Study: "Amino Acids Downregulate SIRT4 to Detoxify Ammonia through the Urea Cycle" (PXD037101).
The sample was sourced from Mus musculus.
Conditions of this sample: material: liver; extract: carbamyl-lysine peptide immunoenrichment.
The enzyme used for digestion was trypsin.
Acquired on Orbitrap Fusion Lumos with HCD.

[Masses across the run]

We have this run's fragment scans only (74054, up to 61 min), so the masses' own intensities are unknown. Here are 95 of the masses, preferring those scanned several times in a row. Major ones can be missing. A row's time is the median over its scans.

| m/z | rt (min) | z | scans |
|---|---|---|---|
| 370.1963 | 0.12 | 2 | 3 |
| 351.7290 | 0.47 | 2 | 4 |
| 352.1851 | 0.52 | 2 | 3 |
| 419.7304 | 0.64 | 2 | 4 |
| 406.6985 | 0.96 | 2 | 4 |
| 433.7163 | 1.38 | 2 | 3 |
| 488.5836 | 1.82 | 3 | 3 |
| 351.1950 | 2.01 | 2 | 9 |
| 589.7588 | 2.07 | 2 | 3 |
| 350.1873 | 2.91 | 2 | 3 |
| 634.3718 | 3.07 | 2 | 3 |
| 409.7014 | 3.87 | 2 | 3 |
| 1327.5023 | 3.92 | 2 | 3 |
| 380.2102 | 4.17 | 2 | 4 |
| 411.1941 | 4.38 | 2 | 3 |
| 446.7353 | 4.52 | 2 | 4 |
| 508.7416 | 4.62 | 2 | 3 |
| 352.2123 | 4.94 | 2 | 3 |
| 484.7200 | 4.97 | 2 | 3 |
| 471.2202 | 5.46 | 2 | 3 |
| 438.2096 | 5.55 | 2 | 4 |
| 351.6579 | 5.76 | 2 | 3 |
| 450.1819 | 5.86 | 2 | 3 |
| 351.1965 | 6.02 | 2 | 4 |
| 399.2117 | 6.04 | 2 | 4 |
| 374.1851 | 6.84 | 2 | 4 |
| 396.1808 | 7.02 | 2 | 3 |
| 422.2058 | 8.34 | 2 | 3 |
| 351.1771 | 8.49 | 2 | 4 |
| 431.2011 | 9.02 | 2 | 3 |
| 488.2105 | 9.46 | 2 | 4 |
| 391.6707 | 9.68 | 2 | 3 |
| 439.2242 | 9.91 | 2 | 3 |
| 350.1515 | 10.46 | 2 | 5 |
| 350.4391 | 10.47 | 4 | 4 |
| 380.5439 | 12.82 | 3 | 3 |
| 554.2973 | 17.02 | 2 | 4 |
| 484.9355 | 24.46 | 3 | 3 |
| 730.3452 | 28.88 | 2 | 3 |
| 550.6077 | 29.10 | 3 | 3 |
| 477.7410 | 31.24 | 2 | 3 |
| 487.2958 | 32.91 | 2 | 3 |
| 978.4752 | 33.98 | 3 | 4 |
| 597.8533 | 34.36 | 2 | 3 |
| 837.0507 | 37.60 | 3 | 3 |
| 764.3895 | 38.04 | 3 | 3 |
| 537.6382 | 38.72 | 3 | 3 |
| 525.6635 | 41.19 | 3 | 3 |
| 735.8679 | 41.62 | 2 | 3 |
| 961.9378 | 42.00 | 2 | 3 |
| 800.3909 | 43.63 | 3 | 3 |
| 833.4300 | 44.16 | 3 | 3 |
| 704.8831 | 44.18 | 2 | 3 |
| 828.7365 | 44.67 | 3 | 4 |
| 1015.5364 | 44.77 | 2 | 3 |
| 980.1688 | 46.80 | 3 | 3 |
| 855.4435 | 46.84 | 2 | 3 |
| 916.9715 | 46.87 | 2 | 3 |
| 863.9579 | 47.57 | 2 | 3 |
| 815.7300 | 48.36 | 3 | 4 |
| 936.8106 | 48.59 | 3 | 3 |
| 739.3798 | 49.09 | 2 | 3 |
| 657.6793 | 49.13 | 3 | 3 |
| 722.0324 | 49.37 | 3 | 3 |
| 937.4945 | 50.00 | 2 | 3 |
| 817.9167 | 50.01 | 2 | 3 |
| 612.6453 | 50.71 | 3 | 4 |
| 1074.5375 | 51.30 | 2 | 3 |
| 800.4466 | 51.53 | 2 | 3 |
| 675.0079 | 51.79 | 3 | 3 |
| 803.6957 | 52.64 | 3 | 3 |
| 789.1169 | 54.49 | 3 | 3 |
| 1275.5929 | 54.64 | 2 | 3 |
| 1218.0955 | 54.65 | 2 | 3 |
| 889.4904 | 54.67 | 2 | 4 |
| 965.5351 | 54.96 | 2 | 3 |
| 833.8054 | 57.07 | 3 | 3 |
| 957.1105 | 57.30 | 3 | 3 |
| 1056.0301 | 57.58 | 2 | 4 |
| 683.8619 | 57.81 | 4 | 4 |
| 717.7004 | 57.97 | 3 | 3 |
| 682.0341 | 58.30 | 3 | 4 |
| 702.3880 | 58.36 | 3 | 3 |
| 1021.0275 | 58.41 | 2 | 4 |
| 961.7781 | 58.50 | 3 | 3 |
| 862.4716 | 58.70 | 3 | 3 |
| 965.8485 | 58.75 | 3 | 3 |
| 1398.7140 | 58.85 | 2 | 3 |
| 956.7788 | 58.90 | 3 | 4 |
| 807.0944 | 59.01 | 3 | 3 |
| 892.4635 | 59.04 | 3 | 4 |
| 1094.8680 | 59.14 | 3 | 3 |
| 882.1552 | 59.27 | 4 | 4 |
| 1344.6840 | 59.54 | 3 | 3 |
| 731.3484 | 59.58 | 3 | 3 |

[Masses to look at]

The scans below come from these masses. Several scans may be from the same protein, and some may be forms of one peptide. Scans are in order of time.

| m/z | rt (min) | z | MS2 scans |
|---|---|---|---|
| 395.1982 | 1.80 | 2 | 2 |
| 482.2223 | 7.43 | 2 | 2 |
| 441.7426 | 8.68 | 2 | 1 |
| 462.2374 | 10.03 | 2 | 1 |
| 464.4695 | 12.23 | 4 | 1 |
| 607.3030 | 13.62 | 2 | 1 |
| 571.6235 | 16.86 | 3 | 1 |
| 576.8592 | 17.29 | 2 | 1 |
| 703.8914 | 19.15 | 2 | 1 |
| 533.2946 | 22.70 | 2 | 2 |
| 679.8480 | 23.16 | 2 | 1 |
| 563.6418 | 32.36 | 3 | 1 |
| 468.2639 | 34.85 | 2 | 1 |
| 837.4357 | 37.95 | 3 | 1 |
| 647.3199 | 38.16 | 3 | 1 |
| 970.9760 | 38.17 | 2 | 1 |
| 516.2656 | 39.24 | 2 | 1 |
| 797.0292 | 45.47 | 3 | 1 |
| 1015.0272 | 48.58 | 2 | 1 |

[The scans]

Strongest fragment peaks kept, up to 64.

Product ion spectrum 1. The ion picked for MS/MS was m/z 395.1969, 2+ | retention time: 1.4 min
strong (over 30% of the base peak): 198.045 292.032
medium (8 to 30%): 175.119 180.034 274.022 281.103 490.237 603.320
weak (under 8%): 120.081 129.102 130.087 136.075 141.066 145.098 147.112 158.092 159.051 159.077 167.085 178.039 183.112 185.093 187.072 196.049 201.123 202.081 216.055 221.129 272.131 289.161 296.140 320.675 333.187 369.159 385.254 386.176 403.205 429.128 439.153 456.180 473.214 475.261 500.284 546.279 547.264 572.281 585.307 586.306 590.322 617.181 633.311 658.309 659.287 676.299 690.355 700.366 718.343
Putative peptide: ADLSNNR - firm, 99%
Peaks accounted for:
175.119  y1
289.161  y2
403.205  y3
490.237  y4
603.320  y5
718.343  y6
187.072  b2
158.092  y1-NH3
272.131  y2-NH3
386.176  y3-NH3
473.214  y4-NH3
585.307  y5-H2O
159.077  a2

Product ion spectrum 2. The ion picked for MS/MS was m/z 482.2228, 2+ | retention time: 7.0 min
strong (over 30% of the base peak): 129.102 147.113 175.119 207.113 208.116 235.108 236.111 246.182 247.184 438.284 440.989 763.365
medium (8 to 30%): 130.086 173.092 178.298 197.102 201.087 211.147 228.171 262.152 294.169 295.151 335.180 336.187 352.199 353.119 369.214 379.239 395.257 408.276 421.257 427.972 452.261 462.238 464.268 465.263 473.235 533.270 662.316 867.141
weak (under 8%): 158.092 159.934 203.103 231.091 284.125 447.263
Putative peptide: AETEAAESR - firm, 99%
Peaks accounted for:
175.119  y1
262.152  y2
462.238  y4
533.270  y5
662.316  y6
763.365  y7
201.087  b2
158.092  y1-NH3
284.125  b3-H2O
173.092  a2

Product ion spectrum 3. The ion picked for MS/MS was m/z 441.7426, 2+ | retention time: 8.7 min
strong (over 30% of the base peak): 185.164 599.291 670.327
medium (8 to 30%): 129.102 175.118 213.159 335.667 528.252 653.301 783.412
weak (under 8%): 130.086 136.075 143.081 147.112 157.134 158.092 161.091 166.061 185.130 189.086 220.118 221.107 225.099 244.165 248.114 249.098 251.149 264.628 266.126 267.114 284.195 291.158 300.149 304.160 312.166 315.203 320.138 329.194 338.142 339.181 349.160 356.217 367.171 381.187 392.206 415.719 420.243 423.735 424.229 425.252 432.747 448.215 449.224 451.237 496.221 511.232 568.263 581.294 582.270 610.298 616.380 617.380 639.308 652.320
Putative peptide: VLAASHER - firm, 99%
Peaks accounted for:
175.118  y1
304.160  y2
528.252  y4
264.628  y4++
599.291  y5
300.149  y5++
670.327  y6
335.667  y6++
783.412  y7
392.206  y7++
213.159  b2
284.195  b3
158.092  y1-NH3
511.232  y4-NH3
582.270  y5-NH3
652.320  y6-H2O
653.301  y6-NH3
185.164  a2
143.081  internal AA
157.134  internal LA-CO
185.130  internal LA
225.099  internal SH
367.171  internal AASH

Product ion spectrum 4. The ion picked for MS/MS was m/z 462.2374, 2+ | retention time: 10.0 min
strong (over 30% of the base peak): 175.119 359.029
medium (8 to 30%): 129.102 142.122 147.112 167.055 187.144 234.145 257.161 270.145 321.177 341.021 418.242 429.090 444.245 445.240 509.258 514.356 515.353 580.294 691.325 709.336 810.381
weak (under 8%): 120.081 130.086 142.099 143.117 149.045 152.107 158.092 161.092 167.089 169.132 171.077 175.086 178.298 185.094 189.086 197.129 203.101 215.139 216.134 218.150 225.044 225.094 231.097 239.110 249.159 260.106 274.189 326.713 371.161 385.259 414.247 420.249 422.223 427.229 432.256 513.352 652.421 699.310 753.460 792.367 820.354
Putative peptide: LTEASTSSK - firm, 99%
Peaks accounted for:
147.112  y1
234.145  y2
321.177  y3
422.223  y4
509.258  y5
580.294  y6
709.336  y7
810.381  y8
215.139  b2
129.102  y1-H2O
130.086  y1-NH3
216.134  y2-H2O
203.101  y4-NH3++
691.325  y7-H2O
792.367  y8-H2O
197.129  b2-H2O
187.144  a2

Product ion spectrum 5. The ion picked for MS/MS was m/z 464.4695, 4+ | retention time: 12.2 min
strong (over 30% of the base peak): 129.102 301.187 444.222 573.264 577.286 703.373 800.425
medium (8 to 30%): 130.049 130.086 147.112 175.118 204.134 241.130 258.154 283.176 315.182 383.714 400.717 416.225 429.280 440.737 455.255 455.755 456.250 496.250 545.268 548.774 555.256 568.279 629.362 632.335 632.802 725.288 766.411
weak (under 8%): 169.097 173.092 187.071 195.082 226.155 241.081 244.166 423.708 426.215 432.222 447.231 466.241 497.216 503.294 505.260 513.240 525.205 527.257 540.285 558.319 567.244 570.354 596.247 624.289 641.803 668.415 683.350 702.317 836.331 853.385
Putative peptide: TRGEEEGSENHAEKPGK - firm, 99%
Peaks accounted for:
147.112  y1
204.134  y2
301.187  y3
429.280  y4
558.319  y5
629.362  y6
766.411  y7
383.714  y7++
440.737  y8++
505.260  y9++
548.774  y10++
577.286  y11++
641.803  y12++
258.154  b2
315.182  b3
444.222  b4
573.264  b5
702.317  b6
129.102  y1-H2O
130.086  y1-NH3
283.176  y3-H2O
432.222  y8-NH3++
496.250  y9-H2O++
568.279  y11-H2O++
632.802  y12-H2O++
241.130  b2-NH3
426.215  b4-H2O
555.256  b5-H2O
416.225  a4
545.268  a5
187.071  internal GE
466.241  internal HAEK
Probably mixed in: KPAETNLR, charge 2, m/z 464.76; its peaks: y1 175.118, b2 226.155, y4 503.294, y5 632.335, y6 703.373, y7 800.425

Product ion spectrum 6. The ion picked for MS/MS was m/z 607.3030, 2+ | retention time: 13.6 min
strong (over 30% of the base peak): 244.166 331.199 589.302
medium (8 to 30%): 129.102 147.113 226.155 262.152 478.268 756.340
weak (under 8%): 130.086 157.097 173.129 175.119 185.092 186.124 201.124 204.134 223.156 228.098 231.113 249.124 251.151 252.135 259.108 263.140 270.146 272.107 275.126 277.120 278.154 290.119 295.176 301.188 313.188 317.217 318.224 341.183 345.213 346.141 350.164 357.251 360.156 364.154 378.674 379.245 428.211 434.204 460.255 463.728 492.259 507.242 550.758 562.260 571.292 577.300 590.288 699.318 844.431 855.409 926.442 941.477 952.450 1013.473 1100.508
Putative peptide: LSSAVGHQGDSR - good, 90%
Peaks accounted for:
175.119  y1
262.152  y2
434.204  y4
562.260  y5
699.318  y6
350.164  y6++
756.340  y7
378.674  y7++
855.409  y8
428.211  y8++
926.442  y9
463.728  y9++
1013.473  y10
507.242  y10++
1100.508  y11
550.758  y11++
201.124  b2
952.450  b10
360.156  y3-NH3
270.146  b3-H2O
341.183  b4-H2O
173.129  a2

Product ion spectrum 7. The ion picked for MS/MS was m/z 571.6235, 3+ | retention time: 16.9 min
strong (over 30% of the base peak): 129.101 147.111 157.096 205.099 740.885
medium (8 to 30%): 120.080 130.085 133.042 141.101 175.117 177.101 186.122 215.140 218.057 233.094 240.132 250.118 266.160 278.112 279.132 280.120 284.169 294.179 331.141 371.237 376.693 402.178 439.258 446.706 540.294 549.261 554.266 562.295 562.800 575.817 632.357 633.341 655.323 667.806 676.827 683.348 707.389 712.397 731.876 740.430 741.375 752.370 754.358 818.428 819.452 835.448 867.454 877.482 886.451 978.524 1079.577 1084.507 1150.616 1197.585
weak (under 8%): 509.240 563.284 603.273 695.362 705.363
Putative peptide: TMGC[Carbamidomethyl]LATTHSK[Carbamidomethyl]AIHK - fair, 70%
Peaks accounted for:
147.111  y1
284.169  y2
740.430  y6
877.482  y7
439.258  y7++
978.524  y8
1079.577  y9
540.294  y9++
1150.616  y10
575.817  y10++
632.357  y11++
740.885  y13++
233.094  b2
129.101  y1-H2O
130.085  y1-NH3
266.160  y2-H2O
731.876  y13-H2O++
205.099  a2
331.141  internal GC[Carbamidomethyl]L
402.178  internal GC[Carbamidomethyl]LA
133.042  imm(C(cam))

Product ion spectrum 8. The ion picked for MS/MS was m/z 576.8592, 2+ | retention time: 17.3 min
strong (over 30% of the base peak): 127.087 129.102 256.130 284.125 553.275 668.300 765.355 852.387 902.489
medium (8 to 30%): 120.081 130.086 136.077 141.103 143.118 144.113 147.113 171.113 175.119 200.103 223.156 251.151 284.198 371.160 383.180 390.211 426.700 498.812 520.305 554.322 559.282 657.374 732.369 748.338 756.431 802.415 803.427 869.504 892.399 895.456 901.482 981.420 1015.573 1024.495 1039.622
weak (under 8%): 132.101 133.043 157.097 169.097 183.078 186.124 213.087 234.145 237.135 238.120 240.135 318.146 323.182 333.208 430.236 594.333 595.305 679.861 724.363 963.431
Putative peptide: IGLIVHK[Carbamidomethyl]TSK - tentative, 40%
Peaks accounted for:
147.113  y1
234.145  y2
520.305  y4
657.374  y5
756.431  y6
869.504  y7
1039.622  y9
171.113  b2
284.198  b3
129.102  y1-H2O
130.086  y1-NH3
143.118  a2

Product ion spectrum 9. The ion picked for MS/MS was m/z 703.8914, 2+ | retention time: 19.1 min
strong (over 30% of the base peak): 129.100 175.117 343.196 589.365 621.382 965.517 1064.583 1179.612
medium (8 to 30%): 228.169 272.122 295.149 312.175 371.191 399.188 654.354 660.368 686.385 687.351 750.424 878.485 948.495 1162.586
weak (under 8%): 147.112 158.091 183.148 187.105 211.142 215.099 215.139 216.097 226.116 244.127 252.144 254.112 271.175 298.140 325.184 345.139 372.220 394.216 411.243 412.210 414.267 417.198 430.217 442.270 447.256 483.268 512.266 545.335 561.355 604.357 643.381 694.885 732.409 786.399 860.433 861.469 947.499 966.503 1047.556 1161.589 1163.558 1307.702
Putative peptide: VKDVSQEPLVHR - firm, 99%
Peaks accounted for:
175.117  y1
312.175  y2
411.243  y3
621.382  y5
750.424  y6
878.485  y7
965.517  y8
483.268  y8++
1064.583  y9
1179.612  y10
1307.702  y11
654.354  y11++
228.169  b2
343.196  b3
442.270  b4
786.399  b7
158.091  y1-NH3
295.149  y2-NH3
394.216  y3-NH3
604.357  y5-NH3
732.409  y6-H2O
861.469  y7-NH3
947.499  y8-H2O
948.495  y8-NH3
1047.556  y9-NH3
1161.589  y10-H2O
1162.586  y10-NH3
211.142  b2-NH3
325.184  b3-H2O
512.266  b5-NH3
414.267  a4
694.885  precursor-H2O++
187.105  internal VS
216.097  internal SQ
244.127  internal KD
345.139  internal SQE

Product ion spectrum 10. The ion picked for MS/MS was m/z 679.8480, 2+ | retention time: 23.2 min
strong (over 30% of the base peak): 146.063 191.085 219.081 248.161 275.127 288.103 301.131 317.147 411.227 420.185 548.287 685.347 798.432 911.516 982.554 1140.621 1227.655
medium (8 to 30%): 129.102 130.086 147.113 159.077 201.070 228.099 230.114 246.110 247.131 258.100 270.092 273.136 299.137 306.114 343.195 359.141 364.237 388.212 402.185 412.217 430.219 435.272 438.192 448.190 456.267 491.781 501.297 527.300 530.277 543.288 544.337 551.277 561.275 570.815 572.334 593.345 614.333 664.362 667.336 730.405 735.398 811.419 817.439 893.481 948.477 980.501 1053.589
Putative peptide: MSSAALIHHYTK - firm, 99%
Peaks accounted for:
147.113  y1
248.161  y2
411.227  y3
548.287  y4
685.347  y5
798.432  y6
911.516  y7
456.267  y7++
982.554  y8
491.781  y8++
1053.589  y9
527.300  y9++
1140.621  y10
570.815  y10++
1227.655  y11
614.333  y11++
219.081  b2
306.114  b3
448.190  b5
561.275  b6
811.419  b8
948.477  b9
129.102  y1-H2O
130.086  y1-NH3
530.277  y4-H2O
667.336  y5-H2O
201.070  b2-H2O
288.103  b3-H2O
359.141  b4-H2O
191.085  a2
159.077  internal SA
228.099  internal SSA-H2O
230.114  internal SAA
246.110  internal SSA
247.131  internal HH-CO
273.136  internal HY-CO
275.127  internal HH
301.131  internal HY
317.147  internal SSAA
364.237  internal LIH
388.212  internal IHH
435.272  internal ALIH
438.192  internal HHY
501.297  internal LIHH
551.277  internal IHHY

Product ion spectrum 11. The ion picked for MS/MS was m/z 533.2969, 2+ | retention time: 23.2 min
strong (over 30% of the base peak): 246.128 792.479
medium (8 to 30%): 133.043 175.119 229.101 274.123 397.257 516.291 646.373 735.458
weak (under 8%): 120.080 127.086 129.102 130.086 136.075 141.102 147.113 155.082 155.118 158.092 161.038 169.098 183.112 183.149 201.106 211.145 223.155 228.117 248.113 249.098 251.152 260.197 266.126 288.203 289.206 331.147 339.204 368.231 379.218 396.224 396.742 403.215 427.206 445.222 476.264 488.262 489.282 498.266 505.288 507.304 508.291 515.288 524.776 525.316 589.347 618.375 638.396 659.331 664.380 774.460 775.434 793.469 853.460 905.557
Putative peptide: C[Carbamidomethyl]IGPIQHLK - firm, 99%
Peaks accounted for:
147.113  y1
260.197  y2
397.257  y3
525.316  y4
638.396  y5
735.458  y6
368.231  y6++
792.479  y7
396.742  y7++
905.557  y8
274.123  b2
331.147  b3
129.102  y1-H2O
130.086  y1-NH3
507.304  y4-H2O
508.291  y4-NH3
133.043  a1
246.128  a2
524.776  precursor-NH3++
127.086  internal GP-CO
155.082  internal GP
183.149  internal PI-CO
211.145  internal PI
223.155  internal HL-CO
251.152  internal HL
266.126  internal QH
339.204  internal PIQ
396.224  internal GPIQ
476.264  internal PIQH
589.347  internal PIQHL

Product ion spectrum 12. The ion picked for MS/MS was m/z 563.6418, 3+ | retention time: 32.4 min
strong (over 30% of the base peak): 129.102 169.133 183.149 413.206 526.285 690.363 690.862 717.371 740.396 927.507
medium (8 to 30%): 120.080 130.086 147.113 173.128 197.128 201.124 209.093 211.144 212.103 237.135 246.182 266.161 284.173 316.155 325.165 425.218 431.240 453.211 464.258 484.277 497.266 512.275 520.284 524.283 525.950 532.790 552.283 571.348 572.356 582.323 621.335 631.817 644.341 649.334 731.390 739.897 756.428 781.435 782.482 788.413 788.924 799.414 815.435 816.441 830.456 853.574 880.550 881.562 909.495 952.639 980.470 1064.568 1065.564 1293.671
Putative peptide: LPVTDVHPLSQAFHK - firm, 99%
Peaks accounted for:
147.113  y1
284.173  y2
431.240  y3
717.371  y6
830.456  y7
927.507  y8
464.258  y8++
1064.568  y9
532.790  y9++
582.323  y10++
690.363  y12++
739.897  y13++
788.413  y14++
525.950  y14+++
211.144  b2
526.285  b5
129.102  y1-H2O
130.086  y1-NH3
266.161  y2-H2O
909.495  y8-H2O
731.390  y13-NH3++
621.335  b12-NH3++
183.149  a2
316.155  internal VTD
413.206  internal PVTD
453.211  internal TDVH
512.275  internal PVTDV
644.341  internal PLSQAF
649.334  internal PVTDVH
120.080  imm(F)
1065.564  y9 iso1

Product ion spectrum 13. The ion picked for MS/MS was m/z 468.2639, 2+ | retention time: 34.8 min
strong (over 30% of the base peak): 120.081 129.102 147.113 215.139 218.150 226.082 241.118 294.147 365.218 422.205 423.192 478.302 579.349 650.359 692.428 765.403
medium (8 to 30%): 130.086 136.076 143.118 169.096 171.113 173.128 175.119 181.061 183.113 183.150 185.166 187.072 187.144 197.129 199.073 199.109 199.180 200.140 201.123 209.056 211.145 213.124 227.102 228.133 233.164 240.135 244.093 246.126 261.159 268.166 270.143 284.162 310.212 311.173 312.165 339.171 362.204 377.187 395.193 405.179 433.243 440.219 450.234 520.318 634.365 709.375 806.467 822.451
Putative peptide: ENLTLFAK - firm, 99%
Peaks accounted for:
147.113  y1
218.150  y2
365.218  y3
478.302  y4
579.349  y5
692.428  y6
244.093  b2
129.102  y1-H2O
130.086  y1-NH3
200.140  y2-H2O
201.123  y2-NH3
226.082  b2-H2O
187.144  internal LT-CO
197.129  internal LT-H2O
215.139  internal LT
228.133  internal NL
233.164  internal LF-CO
261.159  internal LF
362.204  internal TLF
433.243  internal TLFA
120.081  imm(F)

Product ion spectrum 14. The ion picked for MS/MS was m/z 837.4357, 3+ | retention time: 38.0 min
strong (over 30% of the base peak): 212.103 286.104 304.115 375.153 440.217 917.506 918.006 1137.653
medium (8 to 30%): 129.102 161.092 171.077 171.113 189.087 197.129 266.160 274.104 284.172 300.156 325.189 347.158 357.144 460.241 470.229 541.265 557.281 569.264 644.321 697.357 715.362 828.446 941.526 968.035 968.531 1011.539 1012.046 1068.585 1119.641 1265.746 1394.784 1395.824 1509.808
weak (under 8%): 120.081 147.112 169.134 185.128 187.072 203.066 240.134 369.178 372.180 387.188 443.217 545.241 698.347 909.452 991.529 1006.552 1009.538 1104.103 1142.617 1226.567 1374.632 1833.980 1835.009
Putative peptide: TSDALSTPNLDEKPVIIASC[Carbamidomethyl]LHK as its M+1 isotope - tentative, 55%; else TSDALSTPN[Deamidated]LDEKPVIIASC[Carbamidomethyl]LHK - speculative, 30%
The extra dalton could be deamidation or an isotope peak.
Peaks accounted for under the best match:
147.112  y1
284.172  y2
557.281  y4
644.321  y5
715.362  y6
828.446  y7
941.526  y8
1137.653  y10
1265.746  y11
1394.784  y12
1509.808  y13
1833.980  y16
917.506  y16++
968.035  y17++
1011.539  y18++
189.087  b2
304.115  b3
375.153  b4
129.102  y1-H2O
266.160  y2-H2O
697.357  y6-H2O
1119.641  y10-H2O
171.077  b2-H2O
286.104  b3-H2O
357.144  b4-H2O
470.229  b5-H2O
1226.567  b12-H2O
161.092  a2
347.158  a4
169.134  internal PV-CO
185.128  internal AL
187.072  internal DA
197.129  internal PV
203.066  internal SD
212.103  internal PN
274.104  internal SDA
300.156  internal DAL
325.189  internal PNL
387.188  internal SDAL
440.217  internal PNLD
918.006  y16++ iso1
968.531  y17++ iso1
1012.046  y18++ iso1

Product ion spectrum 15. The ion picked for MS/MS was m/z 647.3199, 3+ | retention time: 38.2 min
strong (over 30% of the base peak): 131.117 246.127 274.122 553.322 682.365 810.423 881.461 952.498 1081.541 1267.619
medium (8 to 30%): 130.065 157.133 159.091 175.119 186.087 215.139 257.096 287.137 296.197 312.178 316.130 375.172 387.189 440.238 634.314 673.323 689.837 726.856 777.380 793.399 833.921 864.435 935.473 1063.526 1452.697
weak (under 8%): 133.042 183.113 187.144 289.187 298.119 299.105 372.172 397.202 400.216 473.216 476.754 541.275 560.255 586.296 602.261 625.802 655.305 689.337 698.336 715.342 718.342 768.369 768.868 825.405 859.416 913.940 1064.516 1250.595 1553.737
Putative peptide: LC[Carbamidomethyl]LTGQWEAAQELQHR - firm, 99%
Peaks accounted for:
175.119  y1
312.178  y2
440.238  y3
553.322  y4
682.365  y5
810.423  y6
881.461  y7
952.498  y8
476.754  y8++
1081.541  y9
541.275  y9++
1267.619  y10
634.314  y10++
698.336  y11++
1452.697  y12
726.856  y12++
1553.737  y13
777.380  y13++
833.921  y14++
913.940  y15++
274.122  b2
859.416  b7
793.399  y6-NH3
397.202  y6-NH3++
864.435  y7-NH3
935.473  y8-NH3
1063.526  y9-H2O
1064.516  y9-NH3
1250.595  y10-NH3
625.802  y10-NH3++
689.337  y11-H2O++
689.837  y11-NH3++
718.342  y12-NH3++
768.369  y13-H2O++
768.868  y13-NH3++
825.405  y14-NH3++
246.127  a2
186.087  internal GQ
187.144  internal LT-CO
215.139  internal LT
287.137  internal TGQ
298.119  internal WE-H2O
316.130  internal WE
375.172  internal C[Carbamidomethyl]LT
473.216  internal TGQW
133.042  imm(C(cam))
159.091  imm(W)

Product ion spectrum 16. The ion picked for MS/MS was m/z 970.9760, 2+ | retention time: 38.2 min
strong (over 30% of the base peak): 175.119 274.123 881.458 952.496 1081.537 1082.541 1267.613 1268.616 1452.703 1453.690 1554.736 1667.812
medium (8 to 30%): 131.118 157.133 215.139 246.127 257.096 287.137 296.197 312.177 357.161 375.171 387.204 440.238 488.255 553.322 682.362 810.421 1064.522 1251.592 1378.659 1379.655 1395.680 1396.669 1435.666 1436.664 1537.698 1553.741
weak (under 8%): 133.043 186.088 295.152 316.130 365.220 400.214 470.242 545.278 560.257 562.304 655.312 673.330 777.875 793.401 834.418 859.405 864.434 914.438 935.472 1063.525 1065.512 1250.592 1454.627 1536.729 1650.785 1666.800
Putative peptide: LC[Carbamidomethyl]LTGQWEAAQELQHR as its M+1 isotope - fair, 80%; else LC[Carbamidomethyl]LTGQ[Deamidated]WEAAQELQHR - speculative, 20%
The extra dalton could be deamidation or an isotope peak.
Peaks accounted for under the best match:
175.119  y1
312.177  y2
440.238  y3
553.322  y4
682.362  y5
810.421  y6
881.458  y7
952.496  y8
1081.537  y9
1267.613  y10
1395.680  y11
1452.703  y12
1553.741  y13
1666.800  y14
274.123  b2
387.204  b3
488.255  b4
545.278  b5
673.330  b6
859.405  b7
295.152  y2-NH3
793.401  y6-NH3
864.434  y7-NH3
935.472  y8-NH3
1063.525  y9-H2O
1064.522  y9-NH3
1250.592  y10-NH3
1378.659  y11-NH3
1435.666  y12-NH3
1536.729  y13-NH3
470.242  b4-H2O
655.312  b6-H2O
246.127  a2
186.088  internal GQ
215.139  internal LT
287.137  internal TGQ
316.130  internal WE
357.161  internal C[Carbamidomethyl]LT-H2O
375.171  internal C[Carbamidomethyl]LT
133.043  imm(C(cam))
1082.541  y9 iso1
1251.592  y10-NH3 iso1
1268.616  y10 iso1
1379.655  y11-NH3 iso1
1436.664  y12-NH3 iso1
1554.736  y13 iso1
1667.812  y14 iso1

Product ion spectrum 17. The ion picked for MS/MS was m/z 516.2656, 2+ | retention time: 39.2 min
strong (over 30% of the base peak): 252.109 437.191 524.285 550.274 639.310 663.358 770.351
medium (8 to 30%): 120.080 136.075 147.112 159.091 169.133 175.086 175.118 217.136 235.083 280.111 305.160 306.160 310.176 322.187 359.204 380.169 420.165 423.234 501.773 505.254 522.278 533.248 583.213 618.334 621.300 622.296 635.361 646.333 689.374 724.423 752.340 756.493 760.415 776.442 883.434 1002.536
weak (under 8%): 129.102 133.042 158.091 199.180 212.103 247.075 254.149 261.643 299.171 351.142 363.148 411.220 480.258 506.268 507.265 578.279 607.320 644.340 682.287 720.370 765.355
Putative peptide: C[Carbamidomethyl]FSLLTYK - good, 90%
Peaks accounted for:
147.112  y1
310.176  y2
411.220  y3
724.423  y6
621.300  b5
129.102  y1-H2O
254.149  y4-NH3++
133.042  a1
280.111  a2
507.265  precursor-H2O++
120.080  imm(F)
136.075  imm(Y)

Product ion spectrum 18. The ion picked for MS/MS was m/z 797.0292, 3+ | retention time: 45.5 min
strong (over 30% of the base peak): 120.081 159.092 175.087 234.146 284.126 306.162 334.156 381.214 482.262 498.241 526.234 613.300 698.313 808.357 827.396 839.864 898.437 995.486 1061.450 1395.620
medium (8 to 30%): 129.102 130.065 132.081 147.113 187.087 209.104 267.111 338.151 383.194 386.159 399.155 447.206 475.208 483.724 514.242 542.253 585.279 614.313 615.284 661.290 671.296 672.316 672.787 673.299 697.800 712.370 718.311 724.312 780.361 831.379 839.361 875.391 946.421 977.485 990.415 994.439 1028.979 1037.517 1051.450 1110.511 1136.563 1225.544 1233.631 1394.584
Putative peptide: FWAHEHWGLDDPADVMTFSK - firm, 99%
Peaks accounted for:
147.113  y1
234.146  y2
381.214  y3
482.262  y4
613.300  y5
712.370  y6
827.396  y7
898.437  y8
995.486  y9
498.241  y9++
1110.511  y10
1225.544  y11
334.156  b2
542.253  b4
671.296  b5
808.357  b6
994.439  b7
1051.450  b8
526.234  b8++
1394.584  b11
697.800  b11++
839.361  b14++
129.102  y1-H2O
977.485  y9-H2O
306.162  a2
780.361  a6
209.104  internal AH
267.111  internal HE
284.126  internal DPA
383.194  internal PADV
399.155  internal DDPA
475.208  internal AHEH
615.284  internal PADVMT
120.081  imm(F)
159.092  imm(W)
839.864  b14++ iso1

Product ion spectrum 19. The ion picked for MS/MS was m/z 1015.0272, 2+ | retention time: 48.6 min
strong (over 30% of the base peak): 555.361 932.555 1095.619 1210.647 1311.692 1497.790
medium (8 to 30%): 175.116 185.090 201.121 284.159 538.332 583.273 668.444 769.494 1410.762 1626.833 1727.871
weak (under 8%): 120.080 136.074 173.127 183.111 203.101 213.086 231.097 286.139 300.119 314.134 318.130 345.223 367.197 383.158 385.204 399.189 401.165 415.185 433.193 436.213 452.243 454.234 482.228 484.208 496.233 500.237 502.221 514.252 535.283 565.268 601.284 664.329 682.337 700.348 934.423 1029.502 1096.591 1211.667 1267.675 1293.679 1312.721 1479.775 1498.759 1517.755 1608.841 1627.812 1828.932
Putative peptide: VTTTESVTDYYTLPIGIR - firm, 99%
Peaks accounted for:
175.116  y1
345.223  y3
555.361  y5
668.444  y6
769.494  y7
932.555  y8
1095.619  y9
1210.647  y10
1311.692  y11
1410.762  y12
1497.790  y13
1626.833  y14
1727.871  y15
1828.932  y16
201.121  b2
538.332  y5-NH3
1293.679  y11-H2O
1479.775  y13-H2O
183.111  b2-H2O
284.159  b3-H2O
385.204  b4-H2O
514.252  b5-H2O
601.284  b6-H2O
700.348  b7-H2O
173.127  a2
185.090  internal TT-H2O
203.101  internal TT
213.086  internal TE-H2O
231.097  internal TE
300.119  internal TES-H2O
318.130  internal TES
433.193  internal TTTE
136.074  imm(Y)

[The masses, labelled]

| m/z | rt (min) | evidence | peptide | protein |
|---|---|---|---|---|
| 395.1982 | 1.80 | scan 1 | ADLSNNR | Gusb |
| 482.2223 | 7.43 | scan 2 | AETEAAESR | Clmn |
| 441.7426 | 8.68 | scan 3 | VLAASHER | Siglec1 |
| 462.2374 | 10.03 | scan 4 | LTEASTSSK | Clmn |
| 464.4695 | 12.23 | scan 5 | TRGEEEGSENHAEKPGK | Clmn |
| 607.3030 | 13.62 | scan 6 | LSSAVGHQGDSR | Abca6 |
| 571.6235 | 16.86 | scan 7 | TMGC[Carbamidomethyl]LATTHSK[Carbamidomethyl]AIHK (uncertain) | Abat, if the peptide is right |
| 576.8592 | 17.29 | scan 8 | IGLIVHK[Carbamidomethyl]TSK (only a guess) | Hoga1, if the peptide is right |
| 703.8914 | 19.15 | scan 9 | VKDVSQEPLVHR | Abca6 |
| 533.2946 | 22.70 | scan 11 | C[Carbamidomethyl]IGPIQHLK | Abca6 |
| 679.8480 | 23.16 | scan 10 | MSSAALIHHYTK | Hoga1 |
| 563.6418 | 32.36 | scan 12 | LPVTDVHPLSQAFHK | Abca6 |
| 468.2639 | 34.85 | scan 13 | ENLTLFAK | Abca6 |
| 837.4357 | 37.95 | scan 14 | TSDALSTPNLDEKPVIIASC[Carbamidomethyl]LHK as its M+1 isotope (uncertain) | Abca6 |
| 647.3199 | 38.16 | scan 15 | LC[Carbamidomethyl]LTGQWEAAQELQHR | Hoga1 |
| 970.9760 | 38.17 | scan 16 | LC[Carbamidomethyl]LTGQWEAAQELQHR as its M+1 isotope (uncertain) | Hoga1 |
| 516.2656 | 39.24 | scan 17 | C[Carbamidomethyl]FSLLTYK | Abca6 |
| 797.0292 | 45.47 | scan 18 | FWAHEHWGLDDPADVMTFSK | Abat |
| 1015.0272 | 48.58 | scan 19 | VTTTESVTDYYTLPIGIR | Gusb |

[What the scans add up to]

- Scans 1 and 19: 2 peptides of Beta-glucuronidase (Gusb, P12265). These scans cover residues 49-55 and 306-323 of its 648 residues.
- Scans 2, 4 and 5: 3 peptides of Calmin (Clmn, Q8C5W0). These scans cover residues 600-616, 624-632 and 873-881 of its 1052 residues.
- Scans 6, 9, 11, 12, 13, 14 and 17: 7 peptides of ATP-binding cassette sub-family A member 6 (Abca6, Q8K441). These scans cover residues 575-582, 1262-1284, 1349-1360, 1500-1508, 1521-1532 and 1547-1569 of its 1624 residues.
- Scans 10, 15 and 16: 2 peptides of 4-hydroxy-2-oxoglutarate aldolase, mitochondrial (Hoga1, Q9DCU9). These scans cover residues 139-150 and 250-265 of its 321 residues. Scan 8 may belong here too.